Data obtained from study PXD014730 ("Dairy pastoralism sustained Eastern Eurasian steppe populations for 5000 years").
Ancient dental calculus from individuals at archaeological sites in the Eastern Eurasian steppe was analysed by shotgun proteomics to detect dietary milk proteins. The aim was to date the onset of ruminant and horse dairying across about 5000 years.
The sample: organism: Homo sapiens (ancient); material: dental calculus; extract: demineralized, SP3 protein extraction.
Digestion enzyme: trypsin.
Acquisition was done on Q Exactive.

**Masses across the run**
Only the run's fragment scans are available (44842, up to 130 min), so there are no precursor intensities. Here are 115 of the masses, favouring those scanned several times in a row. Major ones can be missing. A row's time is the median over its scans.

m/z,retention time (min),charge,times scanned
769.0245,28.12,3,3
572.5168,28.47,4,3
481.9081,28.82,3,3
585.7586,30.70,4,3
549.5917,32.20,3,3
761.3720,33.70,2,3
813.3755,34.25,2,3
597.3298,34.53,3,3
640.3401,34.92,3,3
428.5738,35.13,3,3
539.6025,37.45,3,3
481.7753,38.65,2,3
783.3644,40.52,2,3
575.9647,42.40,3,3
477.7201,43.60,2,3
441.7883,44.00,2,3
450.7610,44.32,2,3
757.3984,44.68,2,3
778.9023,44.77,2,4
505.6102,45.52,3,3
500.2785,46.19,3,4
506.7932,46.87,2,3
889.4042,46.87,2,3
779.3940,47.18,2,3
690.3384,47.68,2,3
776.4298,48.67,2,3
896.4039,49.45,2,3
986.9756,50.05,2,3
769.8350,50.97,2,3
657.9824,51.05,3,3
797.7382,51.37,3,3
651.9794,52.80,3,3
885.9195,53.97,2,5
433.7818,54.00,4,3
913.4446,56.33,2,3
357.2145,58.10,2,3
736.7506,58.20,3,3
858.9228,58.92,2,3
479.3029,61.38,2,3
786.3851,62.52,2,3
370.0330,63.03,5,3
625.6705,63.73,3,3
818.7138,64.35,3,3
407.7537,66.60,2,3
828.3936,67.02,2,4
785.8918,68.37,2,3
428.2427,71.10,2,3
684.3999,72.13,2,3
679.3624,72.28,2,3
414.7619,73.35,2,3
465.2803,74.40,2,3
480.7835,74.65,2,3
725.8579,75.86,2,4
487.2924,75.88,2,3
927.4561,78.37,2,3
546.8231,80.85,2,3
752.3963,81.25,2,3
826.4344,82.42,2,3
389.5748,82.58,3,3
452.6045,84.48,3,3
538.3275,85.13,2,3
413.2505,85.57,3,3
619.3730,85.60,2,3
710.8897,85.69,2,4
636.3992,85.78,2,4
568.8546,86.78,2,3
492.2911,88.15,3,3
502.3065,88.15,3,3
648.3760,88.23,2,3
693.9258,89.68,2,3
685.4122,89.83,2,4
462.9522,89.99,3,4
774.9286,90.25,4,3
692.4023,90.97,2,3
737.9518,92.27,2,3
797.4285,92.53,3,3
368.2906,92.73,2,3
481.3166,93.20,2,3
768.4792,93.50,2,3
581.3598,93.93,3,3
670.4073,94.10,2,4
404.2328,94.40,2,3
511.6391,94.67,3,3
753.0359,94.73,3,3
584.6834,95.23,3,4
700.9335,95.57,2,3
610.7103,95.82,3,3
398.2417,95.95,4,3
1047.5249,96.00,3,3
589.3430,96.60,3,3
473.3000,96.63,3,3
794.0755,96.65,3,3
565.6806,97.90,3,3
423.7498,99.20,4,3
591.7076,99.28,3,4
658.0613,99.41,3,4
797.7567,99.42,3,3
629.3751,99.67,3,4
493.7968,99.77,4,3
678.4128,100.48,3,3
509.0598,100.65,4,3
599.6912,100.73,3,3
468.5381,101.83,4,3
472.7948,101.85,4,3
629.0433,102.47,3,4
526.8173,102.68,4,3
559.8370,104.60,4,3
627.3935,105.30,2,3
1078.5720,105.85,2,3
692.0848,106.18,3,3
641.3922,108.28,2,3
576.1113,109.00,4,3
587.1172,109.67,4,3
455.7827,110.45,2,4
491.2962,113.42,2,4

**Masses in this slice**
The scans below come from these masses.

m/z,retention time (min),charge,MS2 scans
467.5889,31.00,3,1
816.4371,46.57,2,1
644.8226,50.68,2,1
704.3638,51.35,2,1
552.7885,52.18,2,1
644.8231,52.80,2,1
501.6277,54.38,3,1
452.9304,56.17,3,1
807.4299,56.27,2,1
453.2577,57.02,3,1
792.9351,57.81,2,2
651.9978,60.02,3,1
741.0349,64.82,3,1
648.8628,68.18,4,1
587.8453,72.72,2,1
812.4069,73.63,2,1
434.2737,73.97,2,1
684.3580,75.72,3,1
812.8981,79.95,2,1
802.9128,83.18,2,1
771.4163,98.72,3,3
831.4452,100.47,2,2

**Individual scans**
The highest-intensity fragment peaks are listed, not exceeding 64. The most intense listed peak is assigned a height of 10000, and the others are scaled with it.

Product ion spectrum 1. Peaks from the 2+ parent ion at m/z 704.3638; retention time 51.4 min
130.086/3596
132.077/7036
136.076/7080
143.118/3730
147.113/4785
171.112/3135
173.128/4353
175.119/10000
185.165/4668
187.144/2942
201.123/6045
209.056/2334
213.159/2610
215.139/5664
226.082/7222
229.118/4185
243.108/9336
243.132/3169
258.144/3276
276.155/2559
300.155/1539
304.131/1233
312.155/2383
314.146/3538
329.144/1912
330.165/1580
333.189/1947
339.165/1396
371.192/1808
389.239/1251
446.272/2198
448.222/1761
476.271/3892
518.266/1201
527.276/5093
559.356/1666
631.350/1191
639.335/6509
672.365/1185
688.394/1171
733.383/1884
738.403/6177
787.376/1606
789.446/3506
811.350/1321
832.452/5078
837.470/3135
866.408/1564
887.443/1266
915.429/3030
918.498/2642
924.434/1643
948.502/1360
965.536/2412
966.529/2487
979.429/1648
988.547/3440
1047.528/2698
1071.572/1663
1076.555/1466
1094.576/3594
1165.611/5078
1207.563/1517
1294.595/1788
Suggested sequence: NQAEQVVYSIEK
Confidence: 99%
Not ruled out: none
Identified fragments: 130.086 y1-17 | 136.076 Y immonium | 147.113 y1 | 226.082 b2-17 | 243.108 b2 | 258.144 y2-18 | 276.155 y2 | 312.155 internal SIE-18 | 314.146 b3 | 329.144 internal QAE | 330.165 internal SIE | 389.239 y3 | 476.271 y4 | 639.335 y5 | 738.403 y6 | 837.470 y7 | 915.429 b8-17 | 948.502 y8-17 | 965.536 y8 | 1076.555 y9-18 | 1094.576 y9 | 1165.611 y10

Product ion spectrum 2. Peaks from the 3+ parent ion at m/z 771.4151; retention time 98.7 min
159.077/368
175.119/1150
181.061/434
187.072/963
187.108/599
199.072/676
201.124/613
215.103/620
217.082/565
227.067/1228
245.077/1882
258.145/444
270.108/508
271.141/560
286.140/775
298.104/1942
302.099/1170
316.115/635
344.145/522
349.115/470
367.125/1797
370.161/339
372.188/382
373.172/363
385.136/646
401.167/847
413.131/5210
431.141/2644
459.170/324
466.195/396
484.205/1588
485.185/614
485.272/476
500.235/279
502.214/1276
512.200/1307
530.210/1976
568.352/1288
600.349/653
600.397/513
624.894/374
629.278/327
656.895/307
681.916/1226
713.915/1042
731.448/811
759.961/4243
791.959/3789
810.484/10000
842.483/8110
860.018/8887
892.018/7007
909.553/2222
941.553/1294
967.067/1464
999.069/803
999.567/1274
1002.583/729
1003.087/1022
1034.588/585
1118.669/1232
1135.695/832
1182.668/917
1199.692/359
Suggested sequence: EDADVVTGVNLPM[+15.9949]LIEVLGRR
Confidence: 99%
Not ruled out: none
Identified fragments: 159.077 internal TG | 175.119 y1 | 187.072 internal DA | 187.108 internal DV-28 | 201.124 internal VT | 215.103 internal DV | 217.082 a2 | 227.067 b2-18 | 245.077 b2 | 258.145 internal VTG | 271.141 internal GVN | 286.140 internal ADV | 298.104 b3-18 | 302.099 internal DAD | 316.115 b3 | 372.188 internal TGVN | 401.167 internal DADV | 413.131 b4-18 | 431.141 b4 | 502.214 a5 | 512.200 b5-18 | 530.210 b5 | 568.352 y10-64^2+ | 600.349 y10^2+ | 600.397 y5 | 624.894 y11-64^2+ | 629.278 b6 | 656.895 y11^2+ | 681.916 y12-64^2+ | 713.915 y12^2+ | 759.961 y14-64^2+ | 791.959 y14^2+ | 810.484 y15-64^2+ | 842.483 y15^2+ | 860.018 y16-64^2+ | 892.018 y16^2+ | 909.553 y17-64^2+ | 941.553 y17^2+ | 967.067 y18-64^2+ | 999.069 y18^2+ | 999.567 y18^2+ isotope | 1002.583 y19-64^2+ | 1003.087 y19-64^2+ isotope | 1034.588 y19^2+ | 1135.695 y10-64 | 1182.668 y10-17 | 1199.692 y10

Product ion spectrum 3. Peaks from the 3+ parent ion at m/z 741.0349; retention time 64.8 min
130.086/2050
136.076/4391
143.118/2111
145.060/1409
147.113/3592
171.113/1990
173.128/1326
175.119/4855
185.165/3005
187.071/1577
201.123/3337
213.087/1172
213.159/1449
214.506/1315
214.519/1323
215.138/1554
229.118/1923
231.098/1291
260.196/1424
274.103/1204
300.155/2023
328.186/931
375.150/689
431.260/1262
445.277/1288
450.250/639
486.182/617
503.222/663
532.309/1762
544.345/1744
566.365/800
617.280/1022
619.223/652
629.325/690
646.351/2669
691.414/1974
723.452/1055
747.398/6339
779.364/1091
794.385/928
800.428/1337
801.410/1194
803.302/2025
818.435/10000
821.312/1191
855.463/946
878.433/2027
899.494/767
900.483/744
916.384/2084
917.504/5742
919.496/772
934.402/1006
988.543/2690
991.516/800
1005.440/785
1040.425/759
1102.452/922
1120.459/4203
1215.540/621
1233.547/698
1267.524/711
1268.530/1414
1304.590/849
Suggested sequence: SGETEDTTIADLAVATNSGQIK
Confidence: 95%
Not ruled out: SGETEDTTIADIAVATNSGQIK (prob. 5%)
The sequence fits with Ile and with Leu.
Identified fragments under the best match: 130.086 y1-17 | 143.118 internal AV-28 | 145.060 b2 | 147.113 y1 | 171.113 internal AV | 187.071 internal GE | 201.123 internal DL-28 | 213.087 internal ET-18 | 215.138 internal TI | 229.118 internal DL | 231.098 internal ET | 260.196 y2 | 274.103 b3 | 300.155 internal IAD | 375.150 b4 | 445.277 y4 | 450.250 y9-18^2+ | 486.182 b5-18 | 532.309 y5 | 619.223 b6 | 629.325 y6-17 | 646.351 y6 | 747.398 y7 | 800.428 y8-18 | 801.410 y8-17 | 803.302 b8-18 | 818.435 y8 | 821.312 b8 | 899.494 y9-18 | 900.483 y9-17 | 916.384 b9-18 | 917.504 y9 | 934.402 b9 | 988.543 y10 | 1005.440 b10 | 1102.452 b11-18 | 1120.459 b11 | 1215.540 b12-18 | 1233.547 b12 | 1304.590 b13

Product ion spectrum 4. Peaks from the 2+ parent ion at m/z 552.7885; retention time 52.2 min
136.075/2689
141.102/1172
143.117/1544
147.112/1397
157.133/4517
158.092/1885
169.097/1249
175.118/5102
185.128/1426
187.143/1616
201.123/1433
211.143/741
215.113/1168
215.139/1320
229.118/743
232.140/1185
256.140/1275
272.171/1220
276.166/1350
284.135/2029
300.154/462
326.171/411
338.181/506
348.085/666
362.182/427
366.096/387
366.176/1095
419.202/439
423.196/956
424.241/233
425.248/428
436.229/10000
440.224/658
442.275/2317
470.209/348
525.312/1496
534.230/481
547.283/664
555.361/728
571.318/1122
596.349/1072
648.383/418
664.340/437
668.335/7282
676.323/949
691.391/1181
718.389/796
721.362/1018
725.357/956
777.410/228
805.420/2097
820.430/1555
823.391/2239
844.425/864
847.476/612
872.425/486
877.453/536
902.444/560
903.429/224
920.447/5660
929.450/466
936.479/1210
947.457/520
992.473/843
Suggested sequence: AIDSM[+31.9898]IPIGR
Confidence: 90%
Not ruled out: none
Identified fragments: 157.133 a2 | 158.092 y1-17 | 175.118 y1 | 185.128 b2 | 215.113 y2-17 | 232.140 y2 | 300.154 b3 | 348.085 internal DSM[+31.9898]-18 | 366.096 internal DSM[+31.9898] | 425.248 y4-17 | 442.275 y4 | 555.361 y5 | 718.389 y6 | 805.420 y7 | 902.444 y8-18 | 903.429 y8-17 | 920.447 y8

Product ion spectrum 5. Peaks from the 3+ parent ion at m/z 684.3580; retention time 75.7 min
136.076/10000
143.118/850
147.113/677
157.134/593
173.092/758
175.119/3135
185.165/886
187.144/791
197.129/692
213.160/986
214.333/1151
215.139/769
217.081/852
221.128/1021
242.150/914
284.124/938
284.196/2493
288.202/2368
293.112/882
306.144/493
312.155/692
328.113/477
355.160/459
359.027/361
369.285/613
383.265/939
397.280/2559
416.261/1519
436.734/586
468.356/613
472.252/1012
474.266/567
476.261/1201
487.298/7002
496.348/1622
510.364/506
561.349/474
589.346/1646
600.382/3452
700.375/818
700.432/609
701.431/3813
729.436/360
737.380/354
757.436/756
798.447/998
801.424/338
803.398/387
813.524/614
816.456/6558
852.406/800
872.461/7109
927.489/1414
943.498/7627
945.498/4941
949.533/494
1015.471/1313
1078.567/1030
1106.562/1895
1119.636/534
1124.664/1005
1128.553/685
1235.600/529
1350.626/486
Suggested sequence: ATFRIPADAYEDTLAQLR
Confidence: 99%
Not ruled out: none
Identified fragments: 136.076 Y immonium | 173.092 b2 | 175.119 y1 | 187.144 internal TL-28 | 197.129 internal TL-18 | 215.139 internal TL | 217.081 internal DT | 242.150 internal QL | 284.124 internal PAD | 288.202 y2 | 293.112 internal YE | 355.160 internal PADA | 416.261 y3 | 436.734 b8^2+ | 472.252 b9^2+ | 476.261 b4 | 487.298 y4 | 561.349 a5 | 589.346 b5 | 600.382 y5 | 701.431 y6 | 729.436 a7 | 757.436 b7 | 798.447 y7-18 | 816.456 y7 | 872.461 b8 | 927.489 y8-18 | 943.498 b9 | 945.498 y8 | 1078.567 a10 | 1106.562 b10 | 1235.600 b11 | 1350.626 b12

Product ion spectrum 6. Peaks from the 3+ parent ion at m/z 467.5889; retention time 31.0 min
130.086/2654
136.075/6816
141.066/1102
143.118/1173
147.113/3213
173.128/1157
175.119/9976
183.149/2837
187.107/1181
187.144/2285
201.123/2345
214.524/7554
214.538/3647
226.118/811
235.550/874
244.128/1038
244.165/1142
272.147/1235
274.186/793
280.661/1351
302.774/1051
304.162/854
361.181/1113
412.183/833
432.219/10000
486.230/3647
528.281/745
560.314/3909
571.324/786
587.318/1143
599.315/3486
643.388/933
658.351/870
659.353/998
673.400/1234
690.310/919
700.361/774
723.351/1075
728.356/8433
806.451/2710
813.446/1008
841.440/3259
Suggested sequence: VRDDLELKAGER
Confidence: 99%
Not ruled out: none
Identified fragments: 175.119 y1 | 272.147 y5-17^2+ | 280.661 y5^2+ | 304.162 y2 | 361.181 y3 | 432.219 y4 | 486.230 b4 | 560.314 y5 | 599.315 b5 | 673.400 y6 | 700.361 a6 | 728.356 b6 | 813.446 a7 | 841.440 b7

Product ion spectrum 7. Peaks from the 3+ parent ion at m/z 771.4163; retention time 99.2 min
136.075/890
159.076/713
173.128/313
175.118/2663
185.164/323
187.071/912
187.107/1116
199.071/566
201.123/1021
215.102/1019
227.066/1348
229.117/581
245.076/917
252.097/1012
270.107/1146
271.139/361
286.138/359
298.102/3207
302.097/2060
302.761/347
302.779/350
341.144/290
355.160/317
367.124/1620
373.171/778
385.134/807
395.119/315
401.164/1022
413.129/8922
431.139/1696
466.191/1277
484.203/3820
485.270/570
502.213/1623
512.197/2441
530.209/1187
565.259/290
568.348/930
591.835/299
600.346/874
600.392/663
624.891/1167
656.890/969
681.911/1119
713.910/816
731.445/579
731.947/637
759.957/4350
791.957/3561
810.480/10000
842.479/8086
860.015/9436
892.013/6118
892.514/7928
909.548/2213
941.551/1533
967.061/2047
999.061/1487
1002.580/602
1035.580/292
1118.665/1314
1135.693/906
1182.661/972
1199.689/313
Same precursor as scan 2. The peaks in common include that scan's y10^2+, y11^2+, y12^2+, y14^2+, y15^2+, y16^2+, y17^2+ and y18^2+.
Suggested sequence: EDADVVTGVNLPM[+15.9949]LIEVLGRR
Confidence: 99%
Not ruled out: none
Identified fragments: 159.076 internal TG | 173.128 internal VT-28 | 175.118 y1 | 187.071 internal DA | 187.107 internal DV-28 | 201.123 internal VT | 215.102 internal DV | 227.066 b2-18 | 229.117 internal EV | 245.076 b2 | 271.139 internal GVN | 286.138 internal ADV | 298.102 b3-18 | 302.097 internal DAD | 401.164 internal DADV | 413.129 b4-18 | 431.139 b4 | 502.213 a5 | 512.197 b5-18 | 530.209 b5 | 568.348 y10-64^2+ | 591.835 y10-17^2+ | 600.346 y10^2+ | 600.392 y5 | 624.891 y11-64^2+ | 656.890 y11^2+ | 681.911 y12-64^2+ | 713.910 y12^2+ | 759.957 y14-64^2+ | 791.957 y14^2+ | 810.480 y15-64^2+ | 842.479 y15^2+ | 860.015 y16-64^2+ | 892.013 y16^2+ | 892.514 y16^2+ isotope | 909.548 y17-64^2+ | 941.551 y17^2+ | 967.061 y18-64^2+ | 999.061 y18^2+ | 1135.693 y10-64 | 1182.661 y10-17 | 1199.689 y10

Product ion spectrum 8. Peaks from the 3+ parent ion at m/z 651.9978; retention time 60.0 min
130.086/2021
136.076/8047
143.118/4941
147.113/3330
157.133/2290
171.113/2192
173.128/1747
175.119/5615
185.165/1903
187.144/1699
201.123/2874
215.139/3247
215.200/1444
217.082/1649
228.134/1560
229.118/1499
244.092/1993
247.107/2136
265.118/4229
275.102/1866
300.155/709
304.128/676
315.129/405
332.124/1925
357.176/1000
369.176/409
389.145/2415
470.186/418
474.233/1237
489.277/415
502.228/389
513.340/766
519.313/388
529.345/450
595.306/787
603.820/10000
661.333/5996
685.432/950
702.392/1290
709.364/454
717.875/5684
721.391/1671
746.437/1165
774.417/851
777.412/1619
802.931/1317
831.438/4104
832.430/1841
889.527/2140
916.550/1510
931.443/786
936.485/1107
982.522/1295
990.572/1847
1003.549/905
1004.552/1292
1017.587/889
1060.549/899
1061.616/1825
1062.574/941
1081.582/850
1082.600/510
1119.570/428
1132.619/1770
Suggested sequence: EYGGLLDNRSFGGVQVSR
Confidence: 99%
Not ruled out: none
Identified fragments: 136.076 Y immonium | 143.118 internal GL-28 | 171.113 internal GL | 175.119 y1 | 201.123 internal LD-28 | 228.134 internal VQ | 229.118 internal LD | 265.118 a2 | 275.102 b2-18 | 332.124 b3-18 | 389.145 b4-18 | 489.277 y4 | 502.228 b5-18 | 595.306 y11-17^2+ | 603.820 y11^2+ | 661.333 y12^2+ | 702.392 y7 | 709.364 y13-17^2+ | 717.875 y13^2+ | 774.417 y14^2+ | 802.931 y15^2+ | 831.438 y16^2+ | 832.430 y8-17 | 936.485 y9

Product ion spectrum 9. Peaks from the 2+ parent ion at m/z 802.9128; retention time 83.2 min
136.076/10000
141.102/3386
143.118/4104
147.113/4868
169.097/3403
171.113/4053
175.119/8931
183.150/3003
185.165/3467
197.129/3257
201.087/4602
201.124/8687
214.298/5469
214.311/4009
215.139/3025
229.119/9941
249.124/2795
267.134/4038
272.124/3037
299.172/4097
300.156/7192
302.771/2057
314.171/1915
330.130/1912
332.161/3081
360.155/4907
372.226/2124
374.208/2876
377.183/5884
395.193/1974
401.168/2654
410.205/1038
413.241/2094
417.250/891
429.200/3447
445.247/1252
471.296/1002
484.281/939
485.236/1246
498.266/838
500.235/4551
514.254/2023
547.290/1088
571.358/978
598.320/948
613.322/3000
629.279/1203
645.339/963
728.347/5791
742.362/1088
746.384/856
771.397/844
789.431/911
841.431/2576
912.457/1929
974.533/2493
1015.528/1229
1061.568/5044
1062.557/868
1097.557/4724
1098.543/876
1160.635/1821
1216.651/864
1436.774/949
Suggested sequence: VEAEALDIAQGIQFT
Confidence: 99%
Not ruled out: none
Identified fragments: 201.124 a2 | 229.119 b2 | 249.124 y2-18 | 267.134 y2 | 272.124 internal AEA | 299.172 internal QGI | 300.156 b3 | 314.171 internal EAL | 330.130 internal EAE | 377.183 y3-18 | 395.193 y3 | 401.168 internal EAEA | 413.241 internal ALDI | 429.200 b4 | 500.235 b5 | 547.290 y5-18 | 613.322 b6 | 728.347 b7 | 746.384 y7-18 | 841.431 b8 | 1097.557 b11

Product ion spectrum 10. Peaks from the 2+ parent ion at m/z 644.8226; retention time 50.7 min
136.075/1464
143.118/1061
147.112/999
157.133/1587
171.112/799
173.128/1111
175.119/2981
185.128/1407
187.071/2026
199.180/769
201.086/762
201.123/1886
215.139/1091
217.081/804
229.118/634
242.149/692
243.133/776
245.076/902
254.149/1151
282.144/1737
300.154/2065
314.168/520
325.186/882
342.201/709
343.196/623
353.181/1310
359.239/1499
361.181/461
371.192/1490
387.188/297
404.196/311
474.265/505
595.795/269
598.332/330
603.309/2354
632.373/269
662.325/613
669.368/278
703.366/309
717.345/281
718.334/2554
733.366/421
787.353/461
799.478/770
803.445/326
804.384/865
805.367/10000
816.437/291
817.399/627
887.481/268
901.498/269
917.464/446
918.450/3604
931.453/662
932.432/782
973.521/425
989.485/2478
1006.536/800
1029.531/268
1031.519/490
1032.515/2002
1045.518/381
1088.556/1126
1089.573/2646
Suggested sequence: EGLAISDEDLAR
Confidence: 99%
Not ruled out: none
Identified fragments: 143.118 internal GL-28 | 157.133 internal LA-28 | 171.112 internal GL | 173.128 internal IS-28 | 175.119 y1 | 185.128 internal LA | 187.071 b2 | 201.123 internal IS | 217.081 internal DE-28 | 229.118 internal DL | 242.149 internal GLA | 245.076 internal DE | 282.144 b3-18 | 300.154 b3 | 343.196 a4 | 353.181 b4-18 | 359.239 y3 | 371.192 b4 | 387.188 internal AISD | 474.265 y4 | 603.309 y5 | 718.334 y6 | 787.353 y7-18 | 805.367 y7 | 918.450 y8 | 989.485 y9

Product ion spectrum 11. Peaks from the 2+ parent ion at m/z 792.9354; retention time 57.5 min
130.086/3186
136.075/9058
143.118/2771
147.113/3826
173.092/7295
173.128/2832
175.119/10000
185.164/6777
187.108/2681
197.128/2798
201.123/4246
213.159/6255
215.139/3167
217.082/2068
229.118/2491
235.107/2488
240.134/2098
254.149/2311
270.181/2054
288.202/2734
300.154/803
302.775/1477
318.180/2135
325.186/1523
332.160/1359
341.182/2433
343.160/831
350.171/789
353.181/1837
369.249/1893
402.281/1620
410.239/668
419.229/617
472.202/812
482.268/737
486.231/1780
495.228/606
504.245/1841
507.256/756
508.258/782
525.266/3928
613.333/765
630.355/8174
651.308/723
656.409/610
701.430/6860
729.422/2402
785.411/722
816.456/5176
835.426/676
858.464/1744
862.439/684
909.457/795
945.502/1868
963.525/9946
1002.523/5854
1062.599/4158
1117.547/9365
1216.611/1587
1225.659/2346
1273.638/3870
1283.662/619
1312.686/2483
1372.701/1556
Suggested sequence: IVVGVDGSEVPSSALR
Confidence: 99%
Not ruled out: none
Identified fragments: 175.119 y1 | 185.164 a2 | 213.159 b2 | 288.202 y2 | 343.160 internal PSSA | 369.249 b4 | 613.333 y6-17 | 630.355 y6 | 729.422 y7 | 858.464 y8 | 945.502 y9 | 1002.523 y10 | 1117.547 y11 | 1216.611 y12 | 1273.638 y13 | 1372.701 y14

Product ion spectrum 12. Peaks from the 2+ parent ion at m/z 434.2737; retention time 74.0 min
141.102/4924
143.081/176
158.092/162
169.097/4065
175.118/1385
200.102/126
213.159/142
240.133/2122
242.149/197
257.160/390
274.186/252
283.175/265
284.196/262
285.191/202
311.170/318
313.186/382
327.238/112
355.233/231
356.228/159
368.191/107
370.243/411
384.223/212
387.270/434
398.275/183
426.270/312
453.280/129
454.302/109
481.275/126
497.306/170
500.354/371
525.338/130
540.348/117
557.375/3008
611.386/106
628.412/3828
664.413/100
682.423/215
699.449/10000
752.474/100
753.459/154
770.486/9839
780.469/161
Suggested sequence: PAAAGLLVR
Confidence: 99%
Not ruled out: none
Identified fragments: 141.102 a2 | 143.081 internal AA | 158.092 y1-17 | 169.097 b2 | 175.118 y1 | 200.102 internal AAG | 213.159 internal LV | 240.133 b3 | 242.149 internal AGL | 257.160 y2-17 | 274.186 y2 | 283.175 a4 | 284.196 internal GLL | 311.170 b4 | 313.186 internal AAGL | 355.233 internal AGLL | 368.191 b5 | 370.243 y3-17 | 387.270 y3 | 453.280 a6 | 481.275 b6 | 500.354 y4 | 540.348 y5-17 | 557.375 y5 | 611.386 y6-17 | 628.412 y6 | 682.423 y7-17 | 699.449 y7 | 753.459 y8-17 | 770.486 y8

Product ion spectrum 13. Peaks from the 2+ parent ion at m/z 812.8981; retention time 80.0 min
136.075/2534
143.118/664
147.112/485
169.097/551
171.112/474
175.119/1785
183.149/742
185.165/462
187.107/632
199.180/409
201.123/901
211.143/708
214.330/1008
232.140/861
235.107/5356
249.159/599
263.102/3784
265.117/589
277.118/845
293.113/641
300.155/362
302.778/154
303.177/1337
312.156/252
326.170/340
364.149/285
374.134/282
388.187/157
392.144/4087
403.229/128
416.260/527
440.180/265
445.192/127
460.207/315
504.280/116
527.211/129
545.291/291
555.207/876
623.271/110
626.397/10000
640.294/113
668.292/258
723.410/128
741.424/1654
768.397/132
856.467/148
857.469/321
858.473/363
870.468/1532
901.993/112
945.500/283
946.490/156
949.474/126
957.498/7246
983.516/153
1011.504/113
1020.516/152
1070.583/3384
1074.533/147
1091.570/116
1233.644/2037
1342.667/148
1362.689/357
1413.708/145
Suggested sequence: N[+0.9840]FEYLSEDPLLAGR
Confidence: 99%
Not ruled out: none
Identified fragments: 136.075 Y immonium | 175.119 y1 | 183.149 internal PL-28 | 201.123 internal LS | 211.143 internal PL | 232.140 y2 | 235.107 a2 | 263.102 b2 | 265.117 internal EY-28 | 277.118 internal FE | 293.113 internal EY | 303.177 y3 | 326.170 internal DPL | 364.149 a3 | 374.134 b3-18 | 392.144 b3 | 416.260 y4 | 440.180 internal FEY | 445.192 internal LSED | 527.211 a4 | 555.207 b4 | 626.397 y6 | 640.294 a5 | 668.292 b5 | 723.410 y7-18 | 741.424 y7 | 870.468 y8 | 957.498 y9 | 1070.583 y10 | 1233.644 y11 | 1362.689 y12

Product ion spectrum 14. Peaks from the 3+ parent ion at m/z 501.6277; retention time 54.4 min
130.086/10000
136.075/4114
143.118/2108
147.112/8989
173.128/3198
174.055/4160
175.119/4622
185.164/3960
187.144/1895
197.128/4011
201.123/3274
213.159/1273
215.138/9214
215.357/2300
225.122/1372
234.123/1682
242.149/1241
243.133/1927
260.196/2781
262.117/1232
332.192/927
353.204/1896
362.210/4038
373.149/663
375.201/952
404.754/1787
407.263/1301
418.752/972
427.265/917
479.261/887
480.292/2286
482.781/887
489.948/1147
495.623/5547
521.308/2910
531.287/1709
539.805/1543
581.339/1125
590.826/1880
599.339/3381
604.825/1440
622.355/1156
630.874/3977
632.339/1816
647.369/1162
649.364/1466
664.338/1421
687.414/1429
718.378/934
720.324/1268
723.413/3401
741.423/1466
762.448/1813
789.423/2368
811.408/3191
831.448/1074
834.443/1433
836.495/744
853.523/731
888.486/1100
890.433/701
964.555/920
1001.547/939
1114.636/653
Suggested sequence: ELVRKDLQNFLK
Confidence: 99%
Not ruled out: none
Identified fragments: 130.086 y1-17 | 147.112 y1 | 185.164 internal LV-28 | 213.159 internal LV | 215.138 a2 | 225.122 b2-18 | 234.123 internal NF-28 | 242.149 internal LQ | 243.133 b2 | 260.196 y2 | 262.117 internal NF | 362.210 b6-18^2+ | 375.201 internal NFL | 407.263 y3 | 418.752 b7-18^2+ | 480.292 b4-18 | 482.781 b8-18^2+ | 495.623 precursor-18^3+ | 521.308 y4 | 539.805 b9-18^2+ | 581.339 y9^2+ | 630.874 y10^2+ | 632.339 y5-17 | 649.364 y5 | 687.414 y11^2+ | 723.413 b6-18 | 741.423 b6 | 762.448 y6 | 836.495 b7-18 | 964.555 b8-18

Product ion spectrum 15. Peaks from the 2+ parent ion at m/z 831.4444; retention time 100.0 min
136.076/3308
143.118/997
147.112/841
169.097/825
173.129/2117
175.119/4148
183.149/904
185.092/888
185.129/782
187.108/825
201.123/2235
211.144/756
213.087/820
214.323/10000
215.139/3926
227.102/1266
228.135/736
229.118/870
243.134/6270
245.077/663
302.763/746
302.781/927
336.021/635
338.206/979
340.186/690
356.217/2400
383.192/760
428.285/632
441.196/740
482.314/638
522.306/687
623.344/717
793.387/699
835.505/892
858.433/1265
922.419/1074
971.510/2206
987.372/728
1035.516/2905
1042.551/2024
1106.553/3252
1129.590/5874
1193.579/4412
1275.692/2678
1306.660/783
Suggested sequence: ELLLSALEEIMSGTR
Confidence: 99%
Not ruled out: none
Identified fragments: 175.119 y1 | 215.139 a2 | 243.134 b2 | 338.206 b3-18 | 356.217 b3 | 793.387 y7 | 922.419 y8 | 1035.516 y9 | 1106.553 y10 | 1193.579 y11 | 1306.660 y12

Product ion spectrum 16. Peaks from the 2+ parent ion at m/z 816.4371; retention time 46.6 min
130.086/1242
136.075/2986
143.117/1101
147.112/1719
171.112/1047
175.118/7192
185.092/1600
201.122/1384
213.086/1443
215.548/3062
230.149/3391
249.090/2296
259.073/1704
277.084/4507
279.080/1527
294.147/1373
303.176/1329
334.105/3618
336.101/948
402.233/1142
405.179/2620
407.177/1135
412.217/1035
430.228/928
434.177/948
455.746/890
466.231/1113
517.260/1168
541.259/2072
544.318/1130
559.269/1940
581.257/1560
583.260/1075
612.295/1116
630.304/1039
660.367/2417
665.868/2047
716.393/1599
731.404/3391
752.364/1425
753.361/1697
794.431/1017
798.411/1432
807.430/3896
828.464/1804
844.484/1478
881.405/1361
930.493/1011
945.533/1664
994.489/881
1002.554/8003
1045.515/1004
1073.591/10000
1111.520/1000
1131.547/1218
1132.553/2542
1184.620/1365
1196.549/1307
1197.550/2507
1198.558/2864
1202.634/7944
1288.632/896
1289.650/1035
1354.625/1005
Suggested sequence: Q[+0.9840]ATKEAGTIAGLTVDR
Confidence: 99%
Not ruled out: none
Identified fragments: 143.117 internal GL-28 | 171.112 internal GL | 175.118 y1 | 201.122 internal TV | 230.149 internal TK | 402.233 a4 | 412.217 b4-18 | 430.228 b4 | 541.259 b5-18 | 559.269 b5 | 612.295 b6-18 | 630.304 b6 | 660.367 y6 | 665.868 y13^2+ | 716.393 y14^2+ | 731.404 y7 | 807.430 precursor-18^2+ | 844.484 y8 | 945.533 y9 | 1002.554 y10 | 1073.591 y11 | 1184.620 y12-18 | 1202.634 y12

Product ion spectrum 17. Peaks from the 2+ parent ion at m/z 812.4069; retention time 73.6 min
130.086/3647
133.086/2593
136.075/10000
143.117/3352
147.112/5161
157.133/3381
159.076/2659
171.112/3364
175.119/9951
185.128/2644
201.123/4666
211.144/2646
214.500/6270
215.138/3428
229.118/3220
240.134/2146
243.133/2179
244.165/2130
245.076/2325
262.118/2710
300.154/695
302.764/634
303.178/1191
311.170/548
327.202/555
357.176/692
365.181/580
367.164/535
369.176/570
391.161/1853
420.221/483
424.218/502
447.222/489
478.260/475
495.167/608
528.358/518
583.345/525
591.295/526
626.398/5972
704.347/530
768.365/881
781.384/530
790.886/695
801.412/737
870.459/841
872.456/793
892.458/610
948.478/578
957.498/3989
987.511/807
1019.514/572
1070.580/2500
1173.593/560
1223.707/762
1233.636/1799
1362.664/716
Compared with scan 13, this peptide measures about 0.98 Da lighter. The peaks in common include scan 13's y1, y3, y6, y8, y9, y10 and y11. Moved by the same mass: scan 13's b2 to 262.118, b3 to 391.161.
Suggested sequence: NFEYLSEDPLLAGR
Confidence: 99%
Not ruled out: none
Identified fragments: 136.075 Y immonium | 175.119 y1 | 262.118 b2 | 303.178 y3 | 391.161 b3 | 626.398 y6 | 870.459 y8 | 957.498 y9 | 1070.580 y10 | 1233.636 y11

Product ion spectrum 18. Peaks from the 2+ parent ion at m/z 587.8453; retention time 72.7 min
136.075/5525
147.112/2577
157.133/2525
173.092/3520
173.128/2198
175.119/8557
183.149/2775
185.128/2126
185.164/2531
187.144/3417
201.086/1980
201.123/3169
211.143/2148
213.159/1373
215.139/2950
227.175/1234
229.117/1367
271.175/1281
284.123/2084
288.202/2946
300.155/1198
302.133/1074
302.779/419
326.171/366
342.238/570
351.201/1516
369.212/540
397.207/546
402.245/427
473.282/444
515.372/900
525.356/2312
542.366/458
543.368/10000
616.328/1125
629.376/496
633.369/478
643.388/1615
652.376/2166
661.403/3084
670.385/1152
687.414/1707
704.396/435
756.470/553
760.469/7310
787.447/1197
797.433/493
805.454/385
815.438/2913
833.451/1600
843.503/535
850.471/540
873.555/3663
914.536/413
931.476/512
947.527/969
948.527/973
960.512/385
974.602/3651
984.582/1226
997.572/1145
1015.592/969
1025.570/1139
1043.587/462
Suggested sequence: EATIVRYPLI
Confidence: 99%
Not ruled out: none
Identified fragments: 136.075 Y immonium | 173.092 a2 | 201.086 b2 | 227.175 y2-18 | 284.123 b3-18 | 302.133 b3 | 342.238 y3 | 397.207 b4-18 | 652.376 b6-18 | 661.403 y5 | 670.385 b6 | 760.469 y6 | 805.454 a7 | 815.438 b7-18 | 833.451 b7 | 873.555 y7 | 974.602 y8 | 1015.592 a9 | 1025.570 b9-18 | 1043.587 b9

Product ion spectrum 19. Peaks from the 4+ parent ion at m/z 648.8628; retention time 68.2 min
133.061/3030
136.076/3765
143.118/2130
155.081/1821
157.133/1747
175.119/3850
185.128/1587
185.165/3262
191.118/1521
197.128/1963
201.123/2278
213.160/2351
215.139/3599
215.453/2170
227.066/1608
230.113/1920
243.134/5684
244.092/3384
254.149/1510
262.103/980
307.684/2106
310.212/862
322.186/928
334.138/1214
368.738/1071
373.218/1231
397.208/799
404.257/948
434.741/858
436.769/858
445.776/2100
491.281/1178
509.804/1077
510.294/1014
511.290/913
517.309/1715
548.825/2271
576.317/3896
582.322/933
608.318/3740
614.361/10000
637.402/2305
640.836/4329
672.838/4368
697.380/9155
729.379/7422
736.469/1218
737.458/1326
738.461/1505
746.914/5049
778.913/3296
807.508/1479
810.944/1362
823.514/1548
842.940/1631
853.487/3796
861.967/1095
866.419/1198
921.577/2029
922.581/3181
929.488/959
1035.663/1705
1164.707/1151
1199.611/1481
Suggested sequence: QAKPVIVATQVLESM[+15.9949]IQNPRPTR
Confidence: 99%
Not ruled out: none
Identified fragments: 175.119 y1 | 254.149 b5-17^2+ | 310.212 internal PVI | 368.738 b7^2+ | 373.218 y3 | 404.257 b8^2+ | 434.741 y7^2+ | 445.776 b9-18^2+ | 491.281 y8^2+ | 509.804 b10-18^2+ | 510.294 b10-17^2+ | 576.317 y10-64^2+ | 608.318 y10^2+ | 637.402 b6 | 640.836 y11-64^2+ | 672.838 y11^2+ | 697.380 y12-64^2+ | 729.379 y12^2+ | 736.469 b7 | 746.914 y13-64^2+ | 778.913 y13^2+ | 807.508 b8 | 810.944 y14-64^2+ | 842.940 y14^2+

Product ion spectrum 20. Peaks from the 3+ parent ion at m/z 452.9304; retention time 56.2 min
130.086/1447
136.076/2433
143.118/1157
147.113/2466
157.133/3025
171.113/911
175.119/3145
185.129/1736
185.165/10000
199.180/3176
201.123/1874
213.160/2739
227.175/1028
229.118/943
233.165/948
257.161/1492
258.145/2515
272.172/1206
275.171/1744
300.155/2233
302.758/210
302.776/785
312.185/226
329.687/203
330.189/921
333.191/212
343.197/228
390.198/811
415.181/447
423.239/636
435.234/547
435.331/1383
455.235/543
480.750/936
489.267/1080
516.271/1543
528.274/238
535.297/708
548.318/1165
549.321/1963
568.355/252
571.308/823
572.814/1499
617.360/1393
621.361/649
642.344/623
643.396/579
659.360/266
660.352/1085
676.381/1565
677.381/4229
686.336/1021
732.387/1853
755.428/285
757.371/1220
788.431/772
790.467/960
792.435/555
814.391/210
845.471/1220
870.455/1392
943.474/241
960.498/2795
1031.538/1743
Suggested sequence: LVLADLDKVDQK
Confidence: 99%
Not ruled out: none
Identified fragments: 130.086 y1-17 | 147.113 y1 | 157.133 internal LA-28 | 185.129 internal LA | 185.165 a2 | 201.123 internal DL-28 | 213.160 b2 | 229.118 internal DL | 257.161 y2-18 | 258.145 y2-17 | 275.171 y2 | 300.155 internal LAD | 343.197 internal DKV | 390.198 y3 | 415.181 internal ADLD | 423.239 y7^2+ | 480.750 y8^2+ | 489.267 y4 | 516.271 y9^2+ | 572.814 y10^2+ | 617.360 y5 | 732.387 y6 | 845.471 y7 | 943.474 y8-17 | 960.498 y8 | 1031.538 y9

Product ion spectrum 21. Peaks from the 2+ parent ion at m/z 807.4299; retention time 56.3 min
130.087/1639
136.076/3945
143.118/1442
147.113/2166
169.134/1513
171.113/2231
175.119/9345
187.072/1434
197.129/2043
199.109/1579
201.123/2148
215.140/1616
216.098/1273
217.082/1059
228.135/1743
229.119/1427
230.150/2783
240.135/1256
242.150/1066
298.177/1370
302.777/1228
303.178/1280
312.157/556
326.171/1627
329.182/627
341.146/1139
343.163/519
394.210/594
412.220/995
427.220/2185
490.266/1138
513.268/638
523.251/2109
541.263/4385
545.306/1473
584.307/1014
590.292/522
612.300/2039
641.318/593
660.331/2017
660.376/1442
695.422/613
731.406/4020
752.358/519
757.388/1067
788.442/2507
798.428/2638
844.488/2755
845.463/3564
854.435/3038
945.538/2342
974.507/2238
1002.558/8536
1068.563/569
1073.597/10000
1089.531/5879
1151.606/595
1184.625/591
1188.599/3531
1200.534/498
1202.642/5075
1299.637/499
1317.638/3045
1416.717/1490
Compared with scan 16, this peptide measures about 18.01 Da lighter. The peaks in common include scan 16's y1, y7, y8, y9, y10, y11 and y12. Shifted by that mass: scan 16's b4 to 412.220, b5 to 541.263, b6 to 612.300.
Suggested sequence: [-17.0265]-QATKEAGTIAGLTVDR
Confidence: 99%
Not ruled out: none
Identified fragments: 143.118 internal GL-28 | 171.113 internal GL | 175.119 y1 | 197.129 internal TI-18 | 201.123 internal TV | 215.140 internal TI | 230.150 internal TK | 242.150 internal IAG | 329.182 internal KEA | 394.210 b4-18 | 412.220 b4 | 490.266 y4 | 513.268 a5 | 523.251 b5-18 | 541.263 b5 | 584.307 a6 | 612.300 b6 | 731.406 y7 | 752.358 b8-18 | 798.428 precursor-18^2+ | 844.488 y8 | 945.538 y9 | 1002.558 y10 | 1073.597 y11 | 1184.625 y12-18 | 1202.642 y12

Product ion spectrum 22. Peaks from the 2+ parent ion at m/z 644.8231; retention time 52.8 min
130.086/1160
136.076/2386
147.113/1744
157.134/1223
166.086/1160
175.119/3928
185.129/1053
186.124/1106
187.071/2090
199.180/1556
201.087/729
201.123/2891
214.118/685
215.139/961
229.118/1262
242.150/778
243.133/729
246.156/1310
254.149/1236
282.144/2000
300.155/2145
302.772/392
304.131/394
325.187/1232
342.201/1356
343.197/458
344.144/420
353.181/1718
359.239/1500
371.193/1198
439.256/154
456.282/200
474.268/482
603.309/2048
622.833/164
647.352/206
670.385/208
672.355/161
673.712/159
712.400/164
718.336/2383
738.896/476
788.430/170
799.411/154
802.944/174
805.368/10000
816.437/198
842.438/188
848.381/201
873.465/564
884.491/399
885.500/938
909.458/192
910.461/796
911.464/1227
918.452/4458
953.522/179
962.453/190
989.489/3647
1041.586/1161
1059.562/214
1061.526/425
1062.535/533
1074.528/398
The same precursor as scan 10, but 2 min later. Recurring here: scan 10's y1, y3, y4, y5, y6, y7, y8 and y9.
Suggested sequence: EGLAISDEDLAR
Confidence: 99%
Not ruled out: none
Identified fragments: 157.134 internal LA-28 | 175.119 y1 | 185.129 internal LA | 187.071 b2 | 201.123 internal IS | 229.118 internal DL | 242.150 internal GLA | 246.156 y2 | 282.144 b3-18 | 300.155 b3 | 343.197 a4 | 353.181 b4-18 | 359.239 y3 | 371.193 b4 | 474.268 y4 | 603.309 y5 | 718.336 y6 | 805.368 y7 | 918.452 y8 | 989.489 y9

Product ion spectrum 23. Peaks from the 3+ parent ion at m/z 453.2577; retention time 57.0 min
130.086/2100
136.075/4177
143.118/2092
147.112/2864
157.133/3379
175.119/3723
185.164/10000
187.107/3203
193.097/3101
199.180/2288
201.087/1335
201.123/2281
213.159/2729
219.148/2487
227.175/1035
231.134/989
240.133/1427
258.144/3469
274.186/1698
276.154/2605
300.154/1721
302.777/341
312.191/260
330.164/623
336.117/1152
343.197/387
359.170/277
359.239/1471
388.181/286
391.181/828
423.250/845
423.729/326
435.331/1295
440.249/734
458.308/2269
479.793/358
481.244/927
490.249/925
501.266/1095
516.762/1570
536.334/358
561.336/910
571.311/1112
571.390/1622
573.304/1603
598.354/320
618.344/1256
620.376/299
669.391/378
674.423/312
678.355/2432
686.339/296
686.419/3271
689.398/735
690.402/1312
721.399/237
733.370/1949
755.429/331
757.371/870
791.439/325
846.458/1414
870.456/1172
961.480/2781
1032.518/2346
Against scan 20, this peptide measures about 0.98 Da heavier. The peaks in common include that scan's b2 and y1. Moved by the same mass: scan 20's y2 to 276.154, y3 to 391.181, y4 to 490.249, y5 to 618.344, y6 to 733.370.
Suggested sequence: LVLADLDKVDQ[+0.9840]K
Confidence: 99%
Not ruled out: none
Identified fragments: 130.086 y1-17 | 147.112 y1 | 185.164 a2 | 213.159 b2 | 258.144 y2-18 | 276.154 y2 | 300.154 internal LAD | 343.197 internal DKV | 391.181 y3 | 423.729 y7^2+ | 481.244 y8^2+ | 490.249 y4 | 516.762 y9^2+ | 573.304 y10^2+ | 618.344 y5 | 733.370 y6 | 846.458 y7 | 961.480 y8 | 1032.518 y9

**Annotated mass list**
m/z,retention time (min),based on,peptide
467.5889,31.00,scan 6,VRDDLELKAGER
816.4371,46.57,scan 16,Q[+0.9840]ATKEAGTIAGLTVDR
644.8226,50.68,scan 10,EGLAISDEDLAR
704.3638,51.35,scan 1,NQAEQVVYSIEK
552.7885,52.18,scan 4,AIDSM[+31.9898]IPIGR
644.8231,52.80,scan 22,EGLAISDEDLAR
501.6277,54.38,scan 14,ELVRKDLQNFLK
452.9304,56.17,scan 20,LVLADLDKVDQK
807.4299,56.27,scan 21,[-17.0265]-QATKEAGTIAGLTVDR
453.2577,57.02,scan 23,LVLADLDKVDQ[+0.9840]K
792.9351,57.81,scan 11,IVVGVDGSEVPSSALR
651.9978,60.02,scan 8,EYGGLLDNRSFGGVQVSR
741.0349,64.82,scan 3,SGETEDTTIADLAVATNSGQIK
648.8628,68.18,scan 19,QAKPVIVATQVLESM[+15.9949]IQNPRPTR
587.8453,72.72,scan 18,EATIVRYPLI
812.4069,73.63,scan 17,NFEYLSEDPLLAGR
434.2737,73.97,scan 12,PAAAGLLVR
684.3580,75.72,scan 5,ATFRIPADAYEDTLAQLR
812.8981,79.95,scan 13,N[+0.9840]FEYLSEDPLLAGR
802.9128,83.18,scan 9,VEAEALDIAQGIQFT
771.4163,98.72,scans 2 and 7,EDADVVTGVNLPM[+15.9949]LIEVLGRR
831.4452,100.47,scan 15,ELLLSALEEIMSGTR